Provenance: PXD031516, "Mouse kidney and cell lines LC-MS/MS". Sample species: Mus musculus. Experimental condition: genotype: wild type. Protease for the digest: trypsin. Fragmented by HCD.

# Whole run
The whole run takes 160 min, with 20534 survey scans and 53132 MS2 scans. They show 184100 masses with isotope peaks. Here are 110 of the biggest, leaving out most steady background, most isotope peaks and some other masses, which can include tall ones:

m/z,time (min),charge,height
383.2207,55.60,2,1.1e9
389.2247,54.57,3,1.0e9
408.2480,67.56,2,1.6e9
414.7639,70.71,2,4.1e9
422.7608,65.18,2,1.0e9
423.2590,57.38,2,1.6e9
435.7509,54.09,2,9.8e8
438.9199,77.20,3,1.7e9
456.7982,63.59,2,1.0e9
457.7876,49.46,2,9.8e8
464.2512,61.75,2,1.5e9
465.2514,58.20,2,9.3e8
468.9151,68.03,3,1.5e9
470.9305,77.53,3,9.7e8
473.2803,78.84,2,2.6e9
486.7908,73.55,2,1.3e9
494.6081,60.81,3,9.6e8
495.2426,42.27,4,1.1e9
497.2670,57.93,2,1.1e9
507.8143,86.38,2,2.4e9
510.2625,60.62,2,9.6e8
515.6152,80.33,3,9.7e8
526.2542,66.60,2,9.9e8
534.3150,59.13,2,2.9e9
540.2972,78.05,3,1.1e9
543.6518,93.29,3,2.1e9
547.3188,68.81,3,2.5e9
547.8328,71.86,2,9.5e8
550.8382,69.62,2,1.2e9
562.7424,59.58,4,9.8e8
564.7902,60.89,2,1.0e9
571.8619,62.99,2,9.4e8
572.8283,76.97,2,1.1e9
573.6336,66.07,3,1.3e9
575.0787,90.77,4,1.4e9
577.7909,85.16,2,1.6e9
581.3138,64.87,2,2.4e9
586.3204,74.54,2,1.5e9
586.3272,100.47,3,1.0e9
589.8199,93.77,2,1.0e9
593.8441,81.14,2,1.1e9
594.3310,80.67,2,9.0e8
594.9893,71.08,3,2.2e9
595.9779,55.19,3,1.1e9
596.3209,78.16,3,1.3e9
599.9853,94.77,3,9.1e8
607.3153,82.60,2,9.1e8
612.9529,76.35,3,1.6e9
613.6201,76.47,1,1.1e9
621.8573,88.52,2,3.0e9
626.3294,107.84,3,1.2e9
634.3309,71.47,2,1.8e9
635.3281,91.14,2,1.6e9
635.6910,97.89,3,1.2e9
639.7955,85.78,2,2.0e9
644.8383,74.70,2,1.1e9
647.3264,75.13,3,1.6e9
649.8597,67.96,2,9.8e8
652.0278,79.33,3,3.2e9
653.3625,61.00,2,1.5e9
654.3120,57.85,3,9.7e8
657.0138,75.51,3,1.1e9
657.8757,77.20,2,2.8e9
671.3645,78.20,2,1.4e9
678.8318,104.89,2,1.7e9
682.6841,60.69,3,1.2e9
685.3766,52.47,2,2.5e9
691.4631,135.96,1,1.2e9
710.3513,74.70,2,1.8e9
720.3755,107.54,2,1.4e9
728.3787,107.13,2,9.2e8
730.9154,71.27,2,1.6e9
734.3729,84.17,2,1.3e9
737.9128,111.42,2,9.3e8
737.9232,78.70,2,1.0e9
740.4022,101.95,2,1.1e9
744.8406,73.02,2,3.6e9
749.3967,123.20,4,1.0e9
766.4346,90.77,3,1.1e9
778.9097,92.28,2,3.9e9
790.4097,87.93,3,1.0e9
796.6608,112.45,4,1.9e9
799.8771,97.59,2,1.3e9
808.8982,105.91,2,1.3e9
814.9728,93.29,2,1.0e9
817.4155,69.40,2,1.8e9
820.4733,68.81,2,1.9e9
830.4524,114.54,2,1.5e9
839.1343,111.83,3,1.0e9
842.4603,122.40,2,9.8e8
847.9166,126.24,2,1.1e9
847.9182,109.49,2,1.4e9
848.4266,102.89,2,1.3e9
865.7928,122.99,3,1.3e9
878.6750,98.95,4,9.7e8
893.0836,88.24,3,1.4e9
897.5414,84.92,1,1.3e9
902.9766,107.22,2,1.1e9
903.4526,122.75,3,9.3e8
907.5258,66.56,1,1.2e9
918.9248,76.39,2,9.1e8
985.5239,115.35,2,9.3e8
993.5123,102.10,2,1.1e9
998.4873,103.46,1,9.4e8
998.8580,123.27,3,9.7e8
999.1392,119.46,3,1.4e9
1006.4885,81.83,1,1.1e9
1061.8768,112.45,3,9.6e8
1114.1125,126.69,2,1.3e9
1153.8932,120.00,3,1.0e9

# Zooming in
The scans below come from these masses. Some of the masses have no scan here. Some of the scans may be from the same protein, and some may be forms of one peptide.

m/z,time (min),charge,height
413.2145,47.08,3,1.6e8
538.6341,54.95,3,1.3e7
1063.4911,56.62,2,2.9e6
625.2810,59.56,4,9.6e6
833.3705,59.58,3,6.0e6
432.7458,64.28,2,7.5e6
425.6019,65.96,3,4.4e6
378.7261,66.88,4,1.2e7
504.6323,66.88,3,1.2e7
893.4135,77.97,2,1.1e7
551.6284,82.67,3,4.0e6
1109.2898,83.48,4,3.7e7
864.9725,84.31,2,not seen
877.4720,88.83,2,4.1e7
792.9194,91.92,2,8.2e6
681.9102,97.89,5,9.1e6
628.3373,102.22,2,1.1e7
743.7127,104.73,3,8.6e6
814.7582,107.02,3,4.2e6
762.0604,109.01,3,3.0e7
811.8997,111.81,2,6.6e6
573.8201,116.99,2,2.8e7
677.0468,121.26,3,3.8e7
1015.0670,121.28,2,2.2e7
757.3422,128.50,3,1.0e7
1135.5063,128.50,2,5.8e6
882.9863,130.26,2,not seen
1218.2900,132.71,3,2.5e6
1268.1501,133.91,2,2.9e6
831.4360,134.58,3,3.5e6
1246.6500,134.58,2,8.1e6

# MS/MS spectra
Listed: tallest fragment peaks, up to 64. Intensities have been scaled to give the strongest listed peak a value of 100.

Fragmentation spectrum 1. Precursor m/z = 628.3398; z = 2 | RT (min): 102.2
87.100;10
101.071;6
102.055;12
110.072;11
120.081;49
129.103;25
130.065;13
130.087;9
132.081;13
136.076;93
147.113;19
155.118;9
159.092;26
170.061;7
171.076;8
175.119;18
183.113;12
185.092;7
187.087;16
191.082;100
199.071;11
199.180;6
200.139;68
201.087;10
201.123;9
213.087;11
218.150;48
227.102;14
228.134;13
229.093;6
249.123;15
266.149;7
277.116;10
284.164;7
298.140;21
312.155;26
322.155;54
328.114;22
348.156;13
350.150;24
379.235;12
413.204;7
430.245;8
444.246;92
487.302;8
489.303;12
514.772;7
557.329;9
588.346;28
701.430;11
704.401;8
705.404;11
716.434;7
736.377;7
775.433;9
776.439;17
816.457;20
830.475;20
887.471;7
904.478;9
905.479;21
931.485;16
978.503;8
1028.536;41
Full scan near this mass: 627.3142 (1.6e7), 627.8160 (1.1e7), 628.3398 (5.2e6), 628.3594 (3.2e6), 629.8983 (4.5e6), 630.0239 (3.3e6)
What each peak is:
y1 175.12
y5 487.30
y6 588.35
y7 701.43
y8 816.46
y9 931.49
y10 1028.54
y10 2+ 514.77
b2 228.13
a2 200.14
Assignment: NLPDDITAALGR
Est. probability: 0.99
Protein: Mixed lineage kinase domain-like protein (Mlkl, Q9D2Y4)

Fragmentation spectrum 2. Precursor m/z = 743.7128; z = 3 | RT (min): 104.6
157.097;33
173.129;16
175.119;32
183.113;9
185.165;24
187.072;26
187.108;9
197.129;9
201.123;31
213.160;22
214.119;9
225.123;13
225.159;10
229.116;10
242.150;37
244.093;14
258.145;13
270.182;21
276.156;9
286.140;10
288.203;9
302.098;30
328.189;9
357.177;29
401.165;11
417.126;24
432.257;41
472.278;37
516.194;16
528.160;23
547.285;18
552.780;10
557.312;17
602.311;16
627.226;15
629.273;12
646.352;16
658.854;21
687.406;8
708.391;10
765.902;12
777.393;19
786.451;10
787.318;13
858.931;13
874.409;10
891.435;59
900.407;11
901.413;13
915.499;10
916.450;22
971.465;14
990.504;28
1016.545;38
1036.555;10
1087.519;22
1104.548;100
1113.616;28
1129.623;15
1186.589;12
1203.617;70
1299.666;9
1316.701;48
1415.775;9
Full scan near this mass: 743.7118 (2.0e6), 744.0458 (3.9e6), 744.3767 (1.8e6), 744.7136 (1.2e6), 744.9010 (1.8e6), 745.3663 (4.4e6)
What each peak is:
y1 175.12
y3 432.26
y4 547.29
y5 646.35
y6 777.39
y7 891.44
y8 990.50
y9 1104.55
y9 2+ 552.78
y10 1203.62
y10 2+ 602.31
y11 1316.70
y11 2+ 658.85
y12 1415.78
y12 2+ 708.39
y13 2+ 765.90
y15 2+ 858.93
y16 2+ 916.45
b2 157.10
b3 270.18
y7-NH3 874.41
y9-NH3 1087.52
y10-NH3 1186.59
y11-NH3 1299.67
y17-H2O 2+ 971.47
int VL-CO 185.17
int GE 187.07
int VL 213.16
int VN 214.12
int LQ 242.15
int QD 244.09
int KE 258.15
int DGE 302.10
int DVL 328.19
int LQD 357.18
int GEDV 401.17
int DGED 417.13
Assignment: GVLQDGEDVLVNVNMVDKER
Est. probability: 0.99
Protein: U4/U6.U5 tri-snRNP-associated protein 1 (Sart1, Q9Z315)

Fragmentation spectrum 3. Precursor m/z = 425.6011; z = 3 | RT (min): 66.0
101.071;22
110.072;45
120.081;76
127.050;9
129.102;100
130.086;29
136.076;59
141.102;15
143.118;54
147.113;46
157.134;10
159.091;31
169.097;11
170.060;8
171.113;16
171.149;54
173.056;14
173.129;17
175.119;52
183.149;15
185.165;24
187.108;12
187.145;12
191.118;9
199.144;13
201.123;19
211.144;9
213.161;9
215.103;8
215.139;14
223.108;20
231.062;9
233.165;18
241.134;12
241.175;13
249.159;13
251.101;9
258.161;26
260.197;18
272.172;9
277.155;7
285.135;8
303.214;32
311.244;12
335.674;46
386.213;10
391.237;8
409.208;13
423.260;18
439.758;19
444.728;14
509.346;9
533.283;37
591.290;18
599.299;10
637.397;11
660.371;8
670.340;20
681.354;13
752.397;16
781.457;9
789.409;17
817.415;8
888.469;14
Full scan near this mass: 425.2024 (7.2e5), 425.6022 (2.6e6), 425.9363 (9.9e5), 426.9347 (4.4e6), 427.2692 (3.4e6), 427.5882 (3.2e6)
What each peak is:
y1 147.11
y2 260.20
y3 423.26
b2 171.11
b5 509.35
b6 637.40
y1-H2O 129.10
y1-NH3 130.09
b3-H2O 2+ 141.10
a2 143.12
immonium Q 101.07
immonium Y 136.08
Assignment: GLKPIQTIYLK selected as M+1
Est. probability: 0.80
Also possible: another sequence or form, 0.20

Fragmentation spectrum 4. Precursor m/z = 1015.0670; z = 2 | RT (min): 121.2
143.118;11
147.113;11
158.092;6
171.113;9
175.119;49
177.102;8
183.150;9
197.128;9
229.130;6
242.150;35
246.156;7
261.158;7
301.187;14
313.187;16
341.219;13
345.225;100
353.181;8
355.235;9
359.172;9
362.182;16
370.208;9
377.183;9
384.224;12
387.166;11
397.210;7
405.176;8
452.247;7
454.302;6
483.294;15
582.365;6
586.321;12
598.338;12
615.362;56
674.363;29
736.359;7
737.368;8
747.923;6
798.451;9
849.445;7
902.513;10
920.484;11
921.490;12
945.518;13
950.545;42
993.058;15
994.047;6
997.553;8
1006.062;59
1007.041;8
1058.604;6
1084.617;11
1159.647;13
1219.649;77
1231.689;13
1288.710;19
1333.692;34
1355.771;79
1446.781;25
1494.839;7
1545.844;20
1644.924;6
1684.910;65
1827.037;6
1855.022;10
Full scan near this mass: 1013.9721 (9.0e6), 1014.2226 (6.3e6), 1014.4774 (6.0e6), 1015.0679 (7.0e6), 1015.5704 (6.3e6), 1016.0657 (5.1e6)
What each peak is:
y1 175.12
y2 246.16
y3 345.23
y8 798.45
y9 945.52
y10 1058.60
y11 1159.65
y13 1355.77
y18 2+ 950.55
b4 405.18
b6 674.36
b10 1084.62
b11 1231.69
b12 1288.71
b16 1684.91
b18 1855.02
y1-NH3 158.09
y2-NH3 229.13
y14-NH3 1494.84
y14-NH3 2+ 747.92
b4-H2O 387.17
a4 377.18
parent-H2O 2+ 1006.06
int VA-CO 143.12
int VA 171.11
int PV 197.13
int FL 261.16
int PIAD 397.21
Assignment: EAGFLRPVTIFGPIADVAR
Est. probability: 0.99
Protein: Tight junction protein 1 (Tjp1, P39447)

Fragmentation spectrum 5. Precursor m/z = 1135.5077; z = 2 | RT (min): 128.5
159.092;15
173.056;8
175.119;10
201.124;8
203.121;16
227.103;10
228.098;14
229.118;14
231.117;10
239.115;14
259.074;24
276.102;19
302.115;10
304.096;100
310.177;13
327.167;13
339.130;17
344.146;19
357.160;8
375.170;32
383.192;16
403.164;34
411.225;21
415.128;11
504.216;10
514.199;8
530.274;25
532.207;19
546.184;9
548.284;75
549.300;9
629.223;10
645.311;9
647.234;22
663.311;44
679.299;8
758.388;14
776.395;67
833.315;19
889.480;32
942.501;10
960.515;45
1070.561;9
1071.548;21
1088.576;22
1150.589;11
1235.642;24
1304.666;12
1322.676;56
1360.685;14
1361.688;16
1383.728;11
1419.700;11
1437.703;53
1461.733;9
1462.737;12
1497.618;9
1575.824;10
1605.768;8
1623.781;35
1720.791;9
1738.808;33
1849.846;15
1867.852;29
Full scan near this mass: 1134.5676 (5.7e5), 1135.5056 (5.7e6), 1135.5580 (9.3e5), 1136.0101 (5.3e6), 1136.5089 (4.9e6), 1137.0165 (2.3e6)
What each peak is:
y2 310.18
y3 411.23
y4 548.28
y5 663.31
y6 776.40
y7 889.48
y8 960.52
y9 1088.58
y10 1235.64
y11 1322.68
y12 1437.70
y13 1623.78
y14 1738.81
y15 1867.85
b2 173.06
b3 304.10
b4 403.16
b5 532.21
b6 647.23
b7 833.32
y4-H2O 530.27
y6-H2O 758.39
y8-H2O 942.50
y9-H2O 1070.56
y9-NH3 1071.55
y11-H2O 1304.67
y12-H2O 1419.70
y13-H2O 1605.77
y14-H2O 1720.79
y15-H2O 1849.85
b5-H2O 514.20
b6-H2O 629.22
a3 276.10
a4 375.17
a5 504.22
int VE-CO 201.12
int MV-CO 203.12
int VE 229.12
int MV 231.12
int HT 239.12
int DW 302.12
int VED 344.15
int EDWD 546.18
immonium W 159.09
Assignment: N(deam)GMVEDWDSFQAILDHTYK
Est. probability: 0.98
Protein: Actin-like protein 6A (Actl6a, Q9Z2N8)

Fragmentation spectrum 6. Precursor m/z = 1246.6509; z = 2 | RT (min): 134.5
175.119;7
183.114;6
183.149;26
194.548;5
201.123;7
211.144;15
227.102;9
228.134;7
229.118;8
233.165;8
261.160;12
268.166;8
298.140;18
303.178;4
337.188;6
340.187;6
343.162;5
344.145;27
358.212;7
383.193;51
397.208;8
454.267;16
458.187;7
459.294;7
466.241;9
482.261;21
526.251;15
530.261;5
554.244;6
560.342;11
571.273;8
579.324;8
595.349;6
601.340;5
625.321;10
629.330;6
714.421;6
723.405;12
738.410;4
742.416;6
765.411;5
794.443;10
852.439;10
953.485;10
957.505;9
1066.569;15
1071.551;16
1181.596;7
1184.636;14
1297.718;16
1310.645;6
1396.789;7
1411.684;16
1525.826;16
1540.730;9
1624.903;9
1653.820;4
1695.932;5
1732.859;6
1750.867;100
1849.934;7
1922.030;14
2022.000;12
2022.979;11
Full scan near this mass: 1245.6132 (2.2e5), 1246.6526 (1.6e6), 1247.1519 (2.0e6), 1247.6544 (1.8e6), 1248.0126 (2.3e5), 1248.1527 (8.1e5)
What each peak is:
y4 459.29
y5 560.34
y6 723.41
y7 794.44
y8 957.51
y9 1071.55
y10 1184.64
y11 1297.72
y12 1396.79
y13 1525.83
y14 1624.90
y15 1695.93
y17 1922.03
b2 229.12
b3 344.15
b5 571.27
y19-NH3 2+ 1066.57
y21-NH3 2+ 1181.60
b5-NH3 554.24
a2 201.12
int PEA 298.14
int DLN 343.16
int PEAV 397.21
int DDLN 458.19
int PEAVE 526.25
int PEAVEV 625.32
Assignment: LDDLNPEAVEVLLNYAYTAQLK
Est. probability: 0.99
Protein: Influenza virus NS1A-binding protein homolog (Ivns1abp, Q920Q8)

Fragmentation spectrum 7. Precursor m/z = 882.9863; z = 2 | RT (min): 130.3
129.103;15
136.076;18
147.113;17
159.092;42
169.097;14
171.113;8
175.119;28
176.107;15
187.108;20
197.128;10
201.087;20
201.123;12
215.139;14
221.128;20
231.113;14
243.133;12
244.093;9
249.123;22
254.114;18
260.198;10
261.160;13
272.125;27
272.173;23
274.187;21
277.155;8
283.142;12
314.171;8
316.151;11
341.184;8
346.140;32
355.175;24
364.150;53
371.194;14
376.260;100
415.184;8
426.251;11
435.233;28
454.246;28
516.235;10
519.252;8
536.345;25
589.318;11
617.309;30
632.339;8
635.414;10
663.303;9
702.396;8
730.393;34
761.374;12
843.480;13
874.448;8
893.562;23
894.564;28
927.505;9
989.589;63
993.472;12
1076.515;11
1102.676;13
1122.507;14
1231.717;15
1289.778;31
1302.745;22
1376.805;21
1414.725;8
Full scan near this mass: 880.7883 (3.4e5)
What each peak is:
y1 147.11
y2 260.20
y4 536.35
y5 635.41
y8 989.59
y9 1102.68
y10 1231.72
y11 1302.75
b2 249.12
b3 364.15
b6 663.30
y1-H2O 129.10
b2-H2O 231.11
b3-H2O 346.14
a2 221.13
int AEI 314.17
int TDV 316.15
int PAW 355.18
int DVAE 415.18
int PAWV 454.25
int PAWVY 617.31
int PAWVYL 730.39
immonium Y 136.08
immonium W 159.09
Assignment: FTDVAEIPAWVYLLK
Est. probability: 0.99
Protein: Volume-regulated anion channel subunit LRRC8D (Lrrc8d, Q8BGR2)

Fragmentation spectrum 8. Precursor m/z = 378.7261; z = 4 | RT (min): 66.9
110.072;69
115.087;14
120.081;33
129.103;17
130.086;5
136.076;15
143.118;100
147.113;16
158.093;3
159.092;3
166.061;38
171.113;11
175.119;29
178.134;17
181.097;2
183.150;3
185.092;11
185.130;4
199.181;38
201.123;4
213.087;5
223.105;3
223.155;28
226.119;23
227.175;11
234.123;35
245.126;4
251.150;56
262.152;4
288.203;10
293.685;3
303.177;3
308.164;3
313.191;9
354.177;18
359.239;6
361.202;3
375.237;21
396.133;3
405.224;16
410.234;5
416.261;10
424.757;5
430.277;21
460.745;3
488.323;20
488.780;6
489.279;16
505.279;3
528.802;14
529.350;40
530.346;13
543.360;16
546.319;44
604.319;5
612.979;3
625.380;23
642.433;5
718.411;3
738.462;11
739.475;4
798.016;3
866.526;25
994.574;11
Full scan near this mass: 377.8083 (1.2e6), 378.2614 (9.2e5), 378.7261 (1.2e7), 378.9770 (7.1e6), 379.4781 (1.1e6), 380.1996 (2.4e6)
What each peak is:
y1 175.12
y2 262.15
y3 375.24
y4 488.32
y5 625.38
y5 2+ 313.19
y6 738.46
y7 866.53
y8 994.57
y9 2+ 546.32
y10 3+ 410.23
b2 171.11
y1-NH3 158.09
y2-NH3 245.13
y7-H2O 2+ 424.76
y8-H2O 2+ 488.78
y8-NH3 2+ 489.28
a2 143.12
int LL-CO 199.18
int LS 201.12
int LH-CO 223.16
int PQ 226.12
int LL 227.18
int LH 251.15
int PQQ 354.18
int PQQLH 604.32
immonium H 110.07
Assignment: GLLHPQQLHLLSR
Est. probability: 0.99
Protein: Zinc finger CCCH domain-containing protein 14 (Zc3h14, Q8BJ05)

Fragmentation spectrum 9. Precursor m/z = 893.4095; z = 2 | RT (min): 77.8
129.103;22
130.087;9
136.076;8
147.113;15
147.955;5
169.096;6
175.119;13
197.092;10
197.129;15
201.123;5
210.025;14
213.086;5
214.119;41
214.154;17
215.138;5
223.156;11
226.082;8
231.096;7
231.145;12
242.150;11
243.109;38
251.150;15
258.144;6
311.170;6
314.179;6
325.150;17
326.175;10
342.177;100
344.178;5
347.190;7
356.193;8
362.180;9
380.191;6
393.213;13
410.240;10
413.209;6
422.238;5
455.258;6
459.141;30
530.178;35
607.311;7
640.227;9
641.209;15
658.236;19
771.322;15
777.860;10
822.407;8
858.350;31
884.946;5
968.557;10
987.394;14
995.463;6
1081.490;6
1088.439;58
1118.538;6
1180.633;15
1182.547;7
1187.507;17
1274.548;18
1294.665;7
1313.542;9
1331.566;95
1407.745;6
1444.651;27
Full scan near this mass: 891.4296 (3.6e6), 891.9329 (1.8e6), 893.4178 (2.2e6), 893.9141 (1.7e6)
What each peak is:
y1 147.11
y3 347.19
y5 607.31
y7 822.41
y9 1081.49
y10 1182.55
b2 215.14
b3 344.18
y1-H2O 129.10
y1-NH3 130.09
y2-H2O 258.14
b2-H2O 197.13
b3-H2O 326.18
Assignment: LTEMETMQSQLM(ox)AEK
Est. probability: 0.90
Protein: Myosin-9 (Myh9, Q8VDD5)

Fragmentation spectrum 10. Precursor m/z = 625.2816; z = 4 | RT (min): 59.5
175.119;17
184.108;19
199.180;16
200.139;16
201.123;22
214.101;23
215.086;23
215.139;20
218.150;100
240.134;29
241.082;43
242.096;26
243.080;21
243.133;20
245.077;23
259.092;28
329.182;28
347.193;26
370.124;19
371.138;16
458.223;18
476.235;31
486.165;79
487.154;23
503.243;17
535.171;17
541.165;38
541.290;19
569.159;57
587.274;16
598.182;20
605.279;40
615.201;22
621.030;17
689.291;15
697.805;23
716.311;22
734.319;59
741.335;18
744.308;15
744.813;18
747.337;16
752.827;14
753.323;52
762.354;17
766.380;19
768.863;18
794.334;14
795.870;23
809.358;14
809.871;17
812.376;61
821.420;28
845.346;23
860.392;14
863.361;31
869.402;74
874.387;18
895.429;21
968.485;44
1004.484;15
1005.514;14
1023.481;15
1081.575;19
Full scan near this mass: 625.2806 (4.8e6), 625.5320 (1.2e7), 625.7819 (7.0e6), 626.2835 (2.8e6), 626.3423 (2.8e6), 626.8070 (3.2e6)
What each peak is:
y2 218.15
y3 347.19
y4 476.24
y5 605.28
y6 734.32
y7 863.36
y12 2+ 768.86
y13 2+ 812.38
y14 2+ 869.40
b11 2+ 697.81
y2-H2O 200.14
y2-NH3 201.12
y3-H2O 329.18
y4-H2O 458.22
y6-H2O 716.31
y7-H2O 845.35
y14-H2O 2+ 860.39
b2-H2O 242.10
b2-NH3 243.08
b3-H2O 371.14
b4-H2O 486.17
b4-NH3 487.15
b11-NH3 2+ 689.29
b12-H2O 2+ 752.83
b12-NH3 2+ 753.32
b14-NH3 2+ 874.39
int LE-CO 215.14
int EE-H2O 241.08
int LE 243.13
int ED 245.08
int EE 259.09
Assignment: QMEDEKNSFREQLEEEEEAK
Est. probability: 0.99
Protein: Myosin-9 (Myh9, Q8VDD5)

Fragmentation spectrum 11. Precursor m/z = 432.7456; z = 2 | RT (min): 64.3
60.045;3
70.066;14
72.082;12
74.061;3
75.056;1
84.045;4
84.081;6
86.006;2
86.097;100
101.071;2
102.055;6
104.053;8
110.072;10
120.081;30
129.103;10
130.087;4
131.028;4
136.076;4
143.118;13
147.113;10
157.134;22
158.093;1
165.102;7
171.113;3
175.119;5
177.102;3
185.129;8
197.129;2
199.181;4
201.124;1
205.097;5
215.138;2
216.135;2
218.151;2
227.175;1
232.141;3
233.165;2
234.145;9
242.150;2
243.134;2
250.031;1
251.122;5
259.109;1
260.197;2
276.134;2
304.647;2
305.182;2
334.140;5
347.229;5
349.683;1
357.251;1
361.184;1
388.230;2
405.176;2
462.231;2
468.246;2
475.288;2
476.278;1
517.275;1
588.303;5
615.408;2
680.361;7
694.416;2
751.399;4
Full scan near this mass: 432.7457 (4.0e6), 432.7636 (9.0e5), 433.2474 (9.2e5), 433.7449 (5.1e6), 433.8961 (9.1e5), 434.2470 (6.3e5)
What each peak is:
y1 147.11
y2 234.15
y3 347.23
y6 680.36
y7 751.40
b2 185.13
b3 242.15
y1-H2O 129.10
y1-NH3 130.09
y2-H2O 216.14
a2 157.13
int GF-CO 177.10
int LS 201.12
int GF 205.10
int EL-CO 215.14
int EL 243.13
int AGF 276.13
int GFE 334.14
int AGFE 405.18
immonium S 60.05
immonium E-H2O 84.05
immonium K-NH3 84.08
immonium L/I 86.10
immonium E 102.06
immonium F 120.08
Assignment: LAGFELSK
Est. probability: 0.99
Protein: Mixed lineage kinase domain-like protein (Mlkl, Q9D2Y4)

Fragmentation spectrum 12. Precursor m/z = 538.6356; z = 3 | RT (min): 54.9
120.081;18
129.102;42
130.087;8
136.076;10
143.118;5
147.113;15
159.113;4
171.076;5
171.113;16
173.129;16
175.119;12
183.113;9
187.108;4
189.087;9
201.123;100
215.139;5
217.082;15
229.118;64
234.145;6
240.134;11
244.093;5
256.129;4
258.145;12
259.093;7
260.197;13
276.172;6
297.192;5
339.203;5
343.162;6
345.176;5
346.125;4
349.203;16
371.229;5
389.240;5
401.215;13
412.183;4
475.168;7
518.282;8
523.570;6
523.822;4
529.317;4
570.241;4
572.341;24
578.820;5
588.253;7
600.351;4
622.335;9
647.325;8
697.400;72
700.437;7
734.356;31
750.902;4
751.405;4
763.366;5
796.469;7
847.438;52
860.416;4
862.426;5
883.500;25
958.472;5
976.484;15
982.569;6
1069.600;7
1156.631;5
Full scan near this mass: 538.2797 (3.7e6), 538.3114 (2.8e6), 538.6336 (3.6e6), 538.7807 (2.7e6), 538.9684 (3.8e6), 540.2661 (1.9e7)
What each peak is:
y1 175.12
y3 401.22
y5 600.35
y6 697.40
y6 2+ 349.20
y7 796.47
y8 883.50
y9 982.57
y10 1069.60
y11 1156.63
y11 2+ 578.82
y12 2+ 622.34
y15 2+ 750.90
b2 171.11
b3 258.15
b4 371.23
b3-H2O 240.13
a2 143.12
int PAK 297.19
int GSLS 345.18
y15 2+ M+1 751.41
Assignment: IGSLSSSVSVPAKPER
Est. probability: 0.99
Protein: Zinc finger CCCH domain-containing protein 14 (Zc3h14, Q8BJ05)

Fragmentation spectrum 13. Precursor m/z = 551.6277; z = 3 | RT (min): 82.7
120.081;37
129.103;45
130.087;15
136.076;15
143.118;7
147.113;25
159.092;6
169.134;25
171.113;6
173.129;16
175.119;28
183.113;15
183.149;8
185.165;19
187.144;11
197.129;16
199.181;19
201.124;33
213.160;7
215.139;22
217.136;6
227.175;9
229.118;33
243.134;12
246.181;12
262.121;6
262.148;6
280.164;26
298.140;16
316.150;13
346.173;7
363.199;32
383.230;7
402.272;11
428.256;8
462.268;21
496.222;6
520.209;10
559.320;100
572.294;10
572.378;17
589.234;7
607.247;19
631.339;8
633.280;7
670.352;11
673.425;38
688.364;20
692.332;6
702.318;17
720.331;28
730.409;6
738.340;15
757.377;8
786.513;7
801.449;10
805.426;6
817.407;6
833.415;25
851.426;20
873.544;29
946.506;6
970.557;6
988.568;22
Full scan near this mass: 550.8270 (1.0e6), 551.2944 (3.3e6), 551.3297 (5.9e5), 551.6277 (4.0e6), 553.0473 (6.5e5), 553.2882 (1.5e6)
What each peak is:
y1 147.11
y4 496.22
y5 633.28
y7 817.41
y1-H2O 129.10
y1-NH3 130.09
immonium F 120.08
Assignment: KFNFPTVALHSMMK selected as M+2
Est. probability: 0.50
Also possible: another sequence or form, 0.50
Protein: Probable ATP-dependent RNA helicase DDX49 (Ddx49, Q4FZF3), if the peptide is right

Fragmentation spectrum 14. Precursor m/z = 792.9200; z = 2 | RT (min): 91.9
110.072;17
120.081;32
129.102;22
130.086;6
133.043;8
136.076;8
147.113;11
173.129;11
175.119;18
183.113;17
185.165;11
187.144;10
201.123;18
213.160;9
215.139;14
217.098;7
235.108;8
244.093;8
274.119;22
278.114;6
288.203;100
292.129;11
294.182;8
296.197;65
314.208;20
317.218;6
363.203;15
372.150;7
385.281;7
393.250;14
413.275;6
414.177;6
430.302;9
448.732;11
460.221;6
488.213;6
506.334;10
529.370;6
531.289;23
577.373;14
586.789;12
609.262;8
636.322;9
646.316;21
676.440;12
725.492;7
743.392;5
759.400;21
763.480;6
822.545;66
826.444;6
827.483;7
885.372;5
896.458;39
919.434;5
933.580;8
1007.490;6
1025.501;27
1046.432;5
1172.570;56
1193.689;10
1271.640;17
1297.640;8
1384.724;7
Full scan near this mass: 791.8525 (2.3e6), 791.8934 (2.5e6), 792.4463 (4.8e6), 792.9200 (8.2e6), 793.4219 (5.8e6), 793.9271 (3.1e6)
What each peak is:
y1 175.12
y2 288.20
y4 531.29
y5 646.32
y6 759.40
y7 896.46
y7 2+ 448.73
y8 1025.50
y9 1172.57
y9 2+ 586.79
y10 1271.64
y10 2+ 636.32
y11 1384.72
y12 2+ 743.39
b2 201.12
b3 314.21
b4 413.28
b7 826.44
b11 1297.64
y8-H2O 1007.49
b2-H2O 183.11
b3-H2O 296.20
a2 173.13
a4 385.28
int LV-CO 185.17
int TL-CO 187.14
int LV 213.16
int TL 215.14
int DQ 244.09
int FEH 414.18
immonium H 110.07
immonium F 120.08
Assignment: VTLVFEHIDQDLR
Est. probability: 0.90
Protein: Cyclin-dependent kinase 4 (Cdk4, P30285)
Apparently also in the isolation window: FSGVNEQPPVVLAVK (2+), giving y1 147.11, b2 235.11, b3 292.13, y3 317.22, y4 430.30, y5 529.37, y7 725.49, y8 822.55, y11 1193.69

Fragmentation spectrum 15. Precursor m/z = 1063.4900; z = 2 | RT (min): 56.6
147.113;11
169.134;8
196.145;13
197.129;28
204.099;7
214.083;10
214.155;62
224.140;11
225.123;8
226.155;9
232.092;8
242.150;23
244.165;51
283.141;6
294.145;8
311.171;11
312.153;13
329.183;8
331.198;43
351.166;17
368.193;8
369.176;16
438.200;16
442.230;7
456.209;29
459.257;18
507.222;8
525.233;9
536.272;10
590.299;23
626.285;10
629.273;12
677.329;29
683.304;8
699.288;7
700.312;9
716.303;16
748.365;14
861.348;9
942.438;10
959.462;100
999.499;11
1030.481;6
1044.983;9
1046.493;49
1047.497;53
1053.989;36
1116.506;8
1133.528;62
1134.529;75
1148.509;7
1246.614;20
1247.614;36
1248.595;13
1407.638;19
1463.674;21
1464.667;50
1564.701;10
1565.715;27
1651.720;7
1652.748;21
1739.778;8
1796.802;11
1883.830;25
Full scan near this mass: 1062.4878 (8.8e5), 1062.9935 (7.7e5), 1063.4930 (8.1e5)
What each peak is:
y1 147.11
y2 244.17
y3 331.20
y4 459.26
y5 590.30
y6 677.33
y7 748.37
y9 959.46
y10 1046.49
y11 1133.53
y12 1246.61
y14 1463.67
y15 1564.70
b2 242.15
b3 329.18
y2-H2O 226.16
y4-NH3 442.23
y9-NH3 942.44
y11-NH3 1116.51
b2-H2O 224.14
b2-NH3 225.12
b3-H2O 311.17
b3-NH3 312.15
b4-H2O 368.19
b4-NH3 369.18
b5-NH3 456.21
b9-NH3 861.35
a2 214.16
int SGS-H2O 214.08
int SGS 232.09
int PNA 283.14
int PNASMQ 629.27
y10 M+1 1047.50
y11 M+1 1134.53
y12 M+1 1247.61
y14 M+1 1464.67
y15 M+1 1565.72
Assignment: QISGSSTGC(cam)LSSPNASMQSPK selected as M+2
Est. probability: 0.99
Protein: Influenza virus NS1A-binding protein homolog (Ivns1abp, Q920Q8)

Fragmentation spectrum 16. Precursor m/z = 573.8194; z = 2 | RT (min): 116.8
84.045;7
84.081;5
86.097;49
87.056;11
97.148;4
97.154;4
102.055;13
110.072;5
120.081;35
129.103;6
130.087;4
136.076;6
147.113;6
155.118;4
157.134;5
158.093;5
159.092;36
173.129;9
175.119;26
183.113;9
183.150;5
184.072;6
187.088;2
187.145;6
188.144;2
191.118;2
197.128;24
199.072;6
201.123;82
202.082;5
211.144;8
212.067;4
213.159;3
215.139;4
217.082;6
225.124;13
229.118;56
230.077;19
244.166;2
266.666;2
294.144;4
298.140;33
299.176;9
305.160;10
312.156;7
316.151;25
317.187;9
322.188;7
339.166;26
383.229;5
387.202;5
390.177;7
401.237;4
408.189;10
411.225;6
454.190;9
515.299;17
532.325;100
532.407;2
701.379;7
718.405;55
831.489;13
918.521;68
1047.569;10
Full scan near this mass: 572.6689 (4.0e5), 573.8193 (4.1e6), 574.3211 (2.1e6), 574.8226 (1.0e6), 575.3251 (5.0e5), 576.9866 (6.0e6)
What each peak is:
y1 175.12
y2 322.19
y4 532.33
y4 2+ 266.67
y5 718.41
y6 831.49
y7 918.52
y8 1047.57
b2 229.12
b3 316.15
y1-NH3 158.09
y2-NH3 305.16
y4-NH3 515.30
y5-NH3 701.38
b3-H2O 298.14
b4-H2O 411.23
a2 201.12
int PI-CO 183.15
int ES-H2O 199.07
int PI 211.14
int ES 217.08
int SLW 387.20
immonium E-H2O 84.05
immonium L/I 86.10
immonium E 102.06
immonium F 120.08
immonium W 159.09
Assignment: VESLWPIFR
Est. probability: 0.99
Protein: Protein BUD31 homolog (Bud31, Q6PGH1)

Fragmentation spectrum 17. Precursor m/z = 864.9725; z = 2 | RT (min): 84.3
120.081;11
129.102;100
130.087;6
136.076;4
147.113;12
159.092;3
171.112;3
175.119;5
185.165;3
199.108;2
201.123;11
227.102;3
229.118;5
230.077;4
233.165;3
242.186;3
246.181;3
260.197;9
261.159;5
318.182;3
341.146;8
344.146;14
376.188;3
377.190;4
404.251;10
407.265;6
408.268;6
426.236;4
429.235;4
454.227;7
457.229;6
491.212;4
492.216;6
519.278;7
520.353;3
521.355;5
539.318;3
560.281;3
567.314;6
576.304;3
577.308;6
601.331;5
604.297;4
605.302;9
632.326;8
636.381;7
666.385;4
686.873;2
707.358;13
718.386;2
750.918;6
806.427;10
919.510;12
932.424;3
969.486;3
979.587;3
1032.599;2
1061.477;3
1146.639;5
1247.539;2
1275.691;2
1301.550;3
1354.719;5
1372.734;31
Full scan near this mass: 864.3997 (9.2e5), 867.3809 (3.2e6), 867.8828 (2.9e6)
What each peak is:
y1 147.11
y2 246.18
y4 404.25
y5 519.28
y7 707.36
y8 806.43
y9 919.51
y10 1032.60
y11 1146.64
y12 1275.69
y13 1372.73
y13 2+ 686.87
y14 2+ 750.92
b2 229.12
y1-H2O 129.10
y1-NH3 130.09
y13-H2O 1354.72
a2 201.12
int PEN 341.15
int PENIL 567.31
int PENILV 666.39
Assignment: DLKPENILVTSN(deam)GTVK
Est. probability: 0.98
Protein: Cyclin-dependent kinase 4 (Cdk4, P30285)

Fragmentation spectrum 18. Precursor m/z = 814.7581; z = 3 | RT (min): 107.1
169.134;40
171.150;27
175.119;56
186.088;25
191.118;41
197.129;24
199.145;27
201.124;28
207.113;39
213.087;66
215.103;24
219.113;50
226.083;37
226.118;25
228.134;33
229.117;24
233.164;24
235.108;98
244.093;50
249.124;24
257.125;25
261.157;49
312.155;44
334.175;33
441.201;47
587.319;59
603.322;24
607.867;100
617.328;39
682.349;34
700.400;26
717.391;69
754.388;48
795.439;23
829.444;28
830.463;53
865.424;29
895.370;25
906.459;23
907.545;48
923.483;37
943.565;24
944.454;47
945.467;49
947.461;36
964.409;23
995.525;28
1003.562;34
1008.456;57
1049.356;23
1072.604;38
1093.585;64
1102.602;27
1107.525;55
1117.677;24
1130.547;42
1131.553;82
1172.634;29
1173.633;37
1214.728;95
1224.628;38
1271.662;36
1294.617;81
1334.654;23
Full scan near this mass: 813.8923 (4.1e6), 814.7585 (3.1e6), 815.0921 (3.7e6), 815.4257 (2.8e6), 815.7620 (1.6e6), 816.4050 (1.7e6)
What each peak is:
y2 261.16
y6 617.33
y7 754.39
y9 995.53
b9 895.37
b10 1008.46
b11 1107.53
b13 1334.65
y8-NH3 865.42
y11-NH3 2+ 603.32
Assignment: AAAWGGHEDIVLNLLQHGAEVNK
Est. probability: 0.90
Protein: Ankyrin repeat domain 50 (Ankrd50, F7BE84)

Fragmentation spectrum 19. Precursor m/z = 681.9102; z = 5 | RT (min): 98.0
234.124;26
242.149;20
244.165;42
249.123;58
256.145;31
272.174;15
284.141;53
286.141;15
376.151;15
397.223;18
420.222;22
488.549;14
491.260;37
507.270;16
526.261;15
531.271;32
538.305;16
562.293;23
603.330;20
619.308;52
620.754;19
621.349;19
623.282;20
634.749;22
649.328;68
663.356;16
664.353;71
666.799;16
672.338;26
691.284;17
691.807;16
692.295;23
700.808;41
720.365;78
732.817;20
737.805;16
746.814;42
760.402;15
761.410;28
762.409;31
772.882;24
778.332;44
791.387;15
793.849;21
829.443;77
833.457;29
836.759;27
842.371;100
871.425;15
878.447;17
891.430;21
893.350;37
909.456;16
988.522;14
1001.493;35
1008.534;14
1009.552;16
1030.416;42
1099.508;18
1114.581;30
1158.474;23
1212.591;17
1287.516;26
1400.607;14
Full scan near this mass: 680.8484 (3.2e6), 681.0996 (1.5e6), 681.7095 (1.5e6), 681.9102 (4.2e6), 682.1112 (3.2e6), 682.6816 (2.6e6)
What each peak is:
y4 531.27
y6 778.33
y7 893.35
y8 1030.42
y9 1158.47
y10 1287.52
y11 1400.61
y11 2+ 700.81
y12 2+ 793.85
y13 2+ 842.37
b2 242.15
y11-H2O 2+ 691.81
y11-NH3 2+ 692.30
b10-NH3 2+ 623.28
b11-NH3 2+ 666.80
b12-NH3 2+ 746.81
int PWL 397.22
int PWLEQH 791.39
Assignment: QLPC(cam)NHLFHDSC(cam)IVPWLEQHDSC(cam)PVC(cam)R selected as M+1
Est. probability: 0.85
Also possible: QLPC(cam)N(deam)HLFHDSC(cam)IVPWLEQHDSC(cam)PVC(cam)R, 0.05
The extra dalton could be deamidation or an isotope peak.
Protein: E3 ubiquitin-protein ligase RNF126 (Rnf126, Q91YL2)

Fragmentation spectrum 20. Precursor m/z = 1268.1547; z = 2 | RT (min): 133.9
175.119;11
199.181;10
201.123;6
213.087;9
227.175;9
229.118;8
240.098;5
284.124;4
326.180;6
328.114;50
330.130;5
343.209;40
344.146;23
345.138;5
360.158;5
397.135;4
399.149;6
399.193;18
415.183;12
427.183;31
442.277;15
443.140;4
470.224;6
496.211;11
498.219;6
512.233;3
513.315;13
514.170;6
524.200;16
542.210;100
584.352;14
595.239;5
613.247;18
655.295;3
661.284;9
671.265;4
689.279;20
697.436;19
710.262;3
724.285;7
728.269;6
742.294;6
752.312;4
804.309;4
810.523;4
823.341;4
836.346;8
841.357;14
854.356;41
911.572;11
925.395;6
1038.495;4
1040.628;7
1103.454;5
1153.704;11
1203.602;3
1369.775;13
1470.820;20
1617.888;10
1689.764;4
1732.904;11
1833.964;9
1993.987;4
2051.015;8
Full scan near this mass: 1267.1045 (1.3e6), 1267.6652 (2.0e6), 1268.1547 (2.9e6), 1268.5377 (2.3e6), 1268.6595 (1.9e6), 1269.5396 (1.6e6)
What each peak is:
y1 175.12
y3 343.21
y4 442.28
y5 513.32
y6 584.35
y7 697.44
y8 810.52
y9 911.57
y11 1153.70
y13 1369.78
y14 1470.82
y15 1617.89
y16 1732.90
y17 1833.96
y18 1993.99
y19 2051.02
b2 227.18
y3-NH3 326.18
a2 199.18
Assignment: LLEQGC(cam)TDFTTDLETILAAVPAR selected as M+1
Est. probability: 0.90
Protein: Probable ATP-dependent RNA helicase DDX49 (Ddx49, Q4FZF3)

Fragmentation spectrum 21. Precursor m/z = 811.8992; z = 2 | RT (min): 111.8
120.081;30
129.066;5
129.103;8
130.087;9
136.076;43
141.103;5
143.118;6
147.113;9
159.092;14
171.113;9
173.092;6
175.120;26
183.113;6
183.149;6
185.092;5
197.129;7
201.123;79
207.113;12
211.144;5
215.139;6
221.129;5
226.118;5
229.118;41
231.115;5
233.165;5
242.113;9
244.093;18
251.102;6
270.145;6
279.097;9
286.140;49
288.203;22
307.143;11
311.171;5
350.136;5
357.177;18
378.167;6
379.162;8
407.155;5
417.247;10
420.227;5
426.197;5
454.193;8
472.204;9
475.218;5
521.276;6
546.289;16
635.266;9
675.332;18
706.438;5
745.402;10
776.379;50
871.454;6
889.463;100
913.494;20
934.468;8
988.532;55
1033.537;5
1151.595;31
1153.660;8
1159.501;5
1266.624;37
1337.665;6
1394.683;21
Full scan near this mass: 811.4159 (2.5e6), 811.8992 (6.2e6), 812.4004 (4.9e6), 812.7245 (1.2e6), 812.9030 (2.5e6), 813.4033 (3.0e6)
What each peak is:
y1 175.12
y2 288.20
y3 417.25
y4 546.29
y5 675.33
y6 776.38
y7 889.46
y8 988.53
y9 1151.60
y10 1266.62
y11 1337.67
y12 1394.68
b2 229.12
b3 286.14
b4 357.18
b5 472.20
b6 635.27
y7-H2O 871.45
b5-H2O 454.19
a2 201.12
int GA 129.07
int LG-CO 143.12
int LG 171.11
int LT-H2O 197.13
int LT 215.14
int GAD 244.09
int DY-CO 251.10
int DY 279.10
int ADY 350.14
int DYV 378.17
int GADY 407.16
immonium Y 136.08
Assignment: DLGADYVLTEEELR
Est. probability: 0.99
Protein: Enoyl-[acyl-carrier-protein] reductase, mitochondrial (Mecr, Q9DCS3)

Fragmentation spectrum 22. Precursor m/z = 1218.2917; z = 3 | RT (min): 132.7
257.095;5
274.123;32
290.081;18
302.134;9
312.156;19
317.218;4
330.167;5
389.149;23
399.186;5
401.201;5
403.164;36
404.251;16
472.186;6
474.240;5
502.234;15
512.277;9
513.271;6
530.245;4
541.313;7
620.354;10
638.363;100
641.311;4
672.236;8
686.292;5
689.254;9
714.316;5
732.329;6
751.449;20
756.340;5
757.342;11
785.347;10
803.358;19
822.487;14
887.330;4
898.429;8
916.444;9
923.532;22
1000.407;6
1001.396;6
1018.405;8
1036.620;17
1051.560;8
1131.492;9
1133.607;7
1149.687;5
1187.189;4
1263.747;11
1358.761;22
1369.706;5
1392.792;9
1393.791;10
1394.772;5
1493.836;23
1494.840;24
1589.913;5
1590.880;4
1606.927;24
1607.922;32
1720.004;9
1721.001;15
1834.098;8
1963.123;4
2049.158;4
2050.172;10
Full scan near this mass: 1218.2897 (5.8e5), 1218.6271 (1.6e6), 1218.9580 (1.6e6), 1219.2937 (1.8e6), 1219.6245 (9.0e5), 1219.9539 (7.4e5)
What each peak is:
y3 317.22
y4 404.25
y5 541.31
y6 638.36
y7 751.45
y8 822.49
y9 923.53
y10 1036.62
y11 1149.69
y12 1263.75
y13 1392.79
y14 1493.84
y15 1606.93
y16 1720.00
y19 2049.16
b2 274.12
b3 403.16
b4 502.23
b6 732.33
b7 803.36
b8 916.44
y6-H2O 620.35
y15-NH3 1589.91
b6-H2O 714.32
b7-H2O 785.35
b8-H2O 898.43
a4 474.24
int C(cam)E 290.08
int TEA 302.13
int EVT-H2O 312.16
int EVT 330.17
int C(cam)EV 389.15
int VTEA 401.20
y13 M+1 1393.79
y14 M+1 1494.84
y15 M+1 1607.92
y16 M+1 1721.00
y19 M+1 2050.17
Assignment: LC(cam)EVTEAIGDC(cam)ENLSELILTENLLTALPHSLGK
Est. probability: 0.99
Protein: Protein scribble homolog (Scrib, Q80U72)

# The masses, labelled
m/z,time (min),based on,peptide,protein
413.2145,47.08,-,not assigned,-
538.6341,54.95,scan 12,IGSLSSSVSVPAKPER,Zc3h14
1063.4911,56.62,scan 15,QISGSSTGC(cam)LSSPNASMQSPK selected as M+2,Ivns1abp
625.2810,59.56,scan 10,QMEDEKNSFREQLEEEEEAK,Myh9
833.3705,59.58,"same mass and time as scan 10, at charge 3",QMEDEKNSFREQLEEEEEAK,Myh9
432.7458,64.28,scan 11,LAGFELSK,Mlkl
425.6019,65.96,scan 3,GLKPIQTIYLK selected as M+1 (uncertain),-
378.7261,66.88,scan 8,GLLHPQQLHLLSR,Zc3h14
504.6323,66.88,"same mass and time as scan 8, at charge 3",GLLHPQQLHLLSR,Zc3h14
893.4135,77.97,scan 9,LTEMETMQSQLM(ox)AEK,Myh9
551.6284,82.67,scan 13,KFNFPTVALHSMMK selected as M+2 (uncertain),"Ddx49, if the peptide is right"
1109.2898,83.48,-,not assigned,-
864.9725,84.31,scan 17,DLKPENILVTSN(deam)GTVK,Cdk4
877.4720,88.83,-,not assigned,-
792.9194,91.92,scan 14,VTLVFEHIDQDLR,Cdk4
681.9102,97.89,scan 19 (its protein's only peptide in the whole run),QLPC(cam)NHLFHDSC(cam)IVPWLEQHDSC(cam)PVC(cam)R selected as M+1,Rnf126 (rests on one peptide)
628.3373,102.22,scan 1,NLPDDITAALGR,Mlkl
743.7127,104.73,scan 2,GVLQDGEDVLVNVNMVDKER,Sart1
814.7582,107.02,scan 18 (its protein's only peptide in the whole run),AAAWGGHEDIVLNLLQHGAEVNK,Ankrd50 (rests on one peptide)
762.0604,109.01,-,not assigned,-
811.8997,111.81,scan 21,DLGADYVLTEEELR,Mecr
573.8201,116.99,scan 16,VESLWPIFR,Bud31
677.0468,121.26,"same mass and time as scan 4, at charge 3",EAGFLRPVTIFGPIADVAR,Tjp1
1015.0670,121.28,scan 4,EAGFLRPVTIFGPIADVAR,Tjp1
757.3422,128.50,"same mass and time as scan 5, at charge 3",N(deam)GMVEDWDSFQAILDHTYK,Actl6a
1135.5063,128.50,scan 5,N(deam)GMVEDWDSFQAILDHTYK,Actl6a
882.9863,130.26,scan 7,FTDVAEIPAWVYLLK,Lrrc8d
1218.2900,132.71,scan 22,LC(cam)EVTEAIGDC(cam)ENLSELILTENLLTALPHSLGK,Scrib
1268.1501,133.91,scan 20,LLEQGC(cam)TDFTTDLETILAAVPAR selected as M+1,Ddx49
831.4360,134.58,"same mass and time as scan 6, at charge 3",LDDLNPEAVEVLLNYAYTAQLK,Ivns1abp
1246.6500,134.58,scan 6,LDDLNPEAVEVLLNYAYTAQLK,Ivns1abp

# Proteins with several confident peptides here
- Scans 1 and 11: 2 peptides of Mixed lineage kinase domain-like protein (Mlkl, Q9D2Y4). These scans cover residues 52-63 and 334-341 of its 472 residues.
- Scans 6 and 15: 2 peptides of Influenza virus NS1A-binding protein homolog (Ivns1abp, Q920Q8). These scans cover residues 75-96 and 266-286 of its 642 residues.
- Scans 8 and 12: 2 peptides of Zinc finger CCCH domain-containing protein 14 (Zc3h14, Q8BJ05). These scans cover residues 325-340 and 559-571 of its 735 residues.
- Scans 9 and 10: 2 peptides of Myosin-9 (Myh9, Q8VDD5). These scans cover residues 868-882 and 1333-1352 of its 1960 residues.
- Scans 14 and 17: 2 peptides of Cyclin-dependent kinase 4 (Cdk4, P30285). These scans cover residues 89-101 and 140-155 of its 303 residues.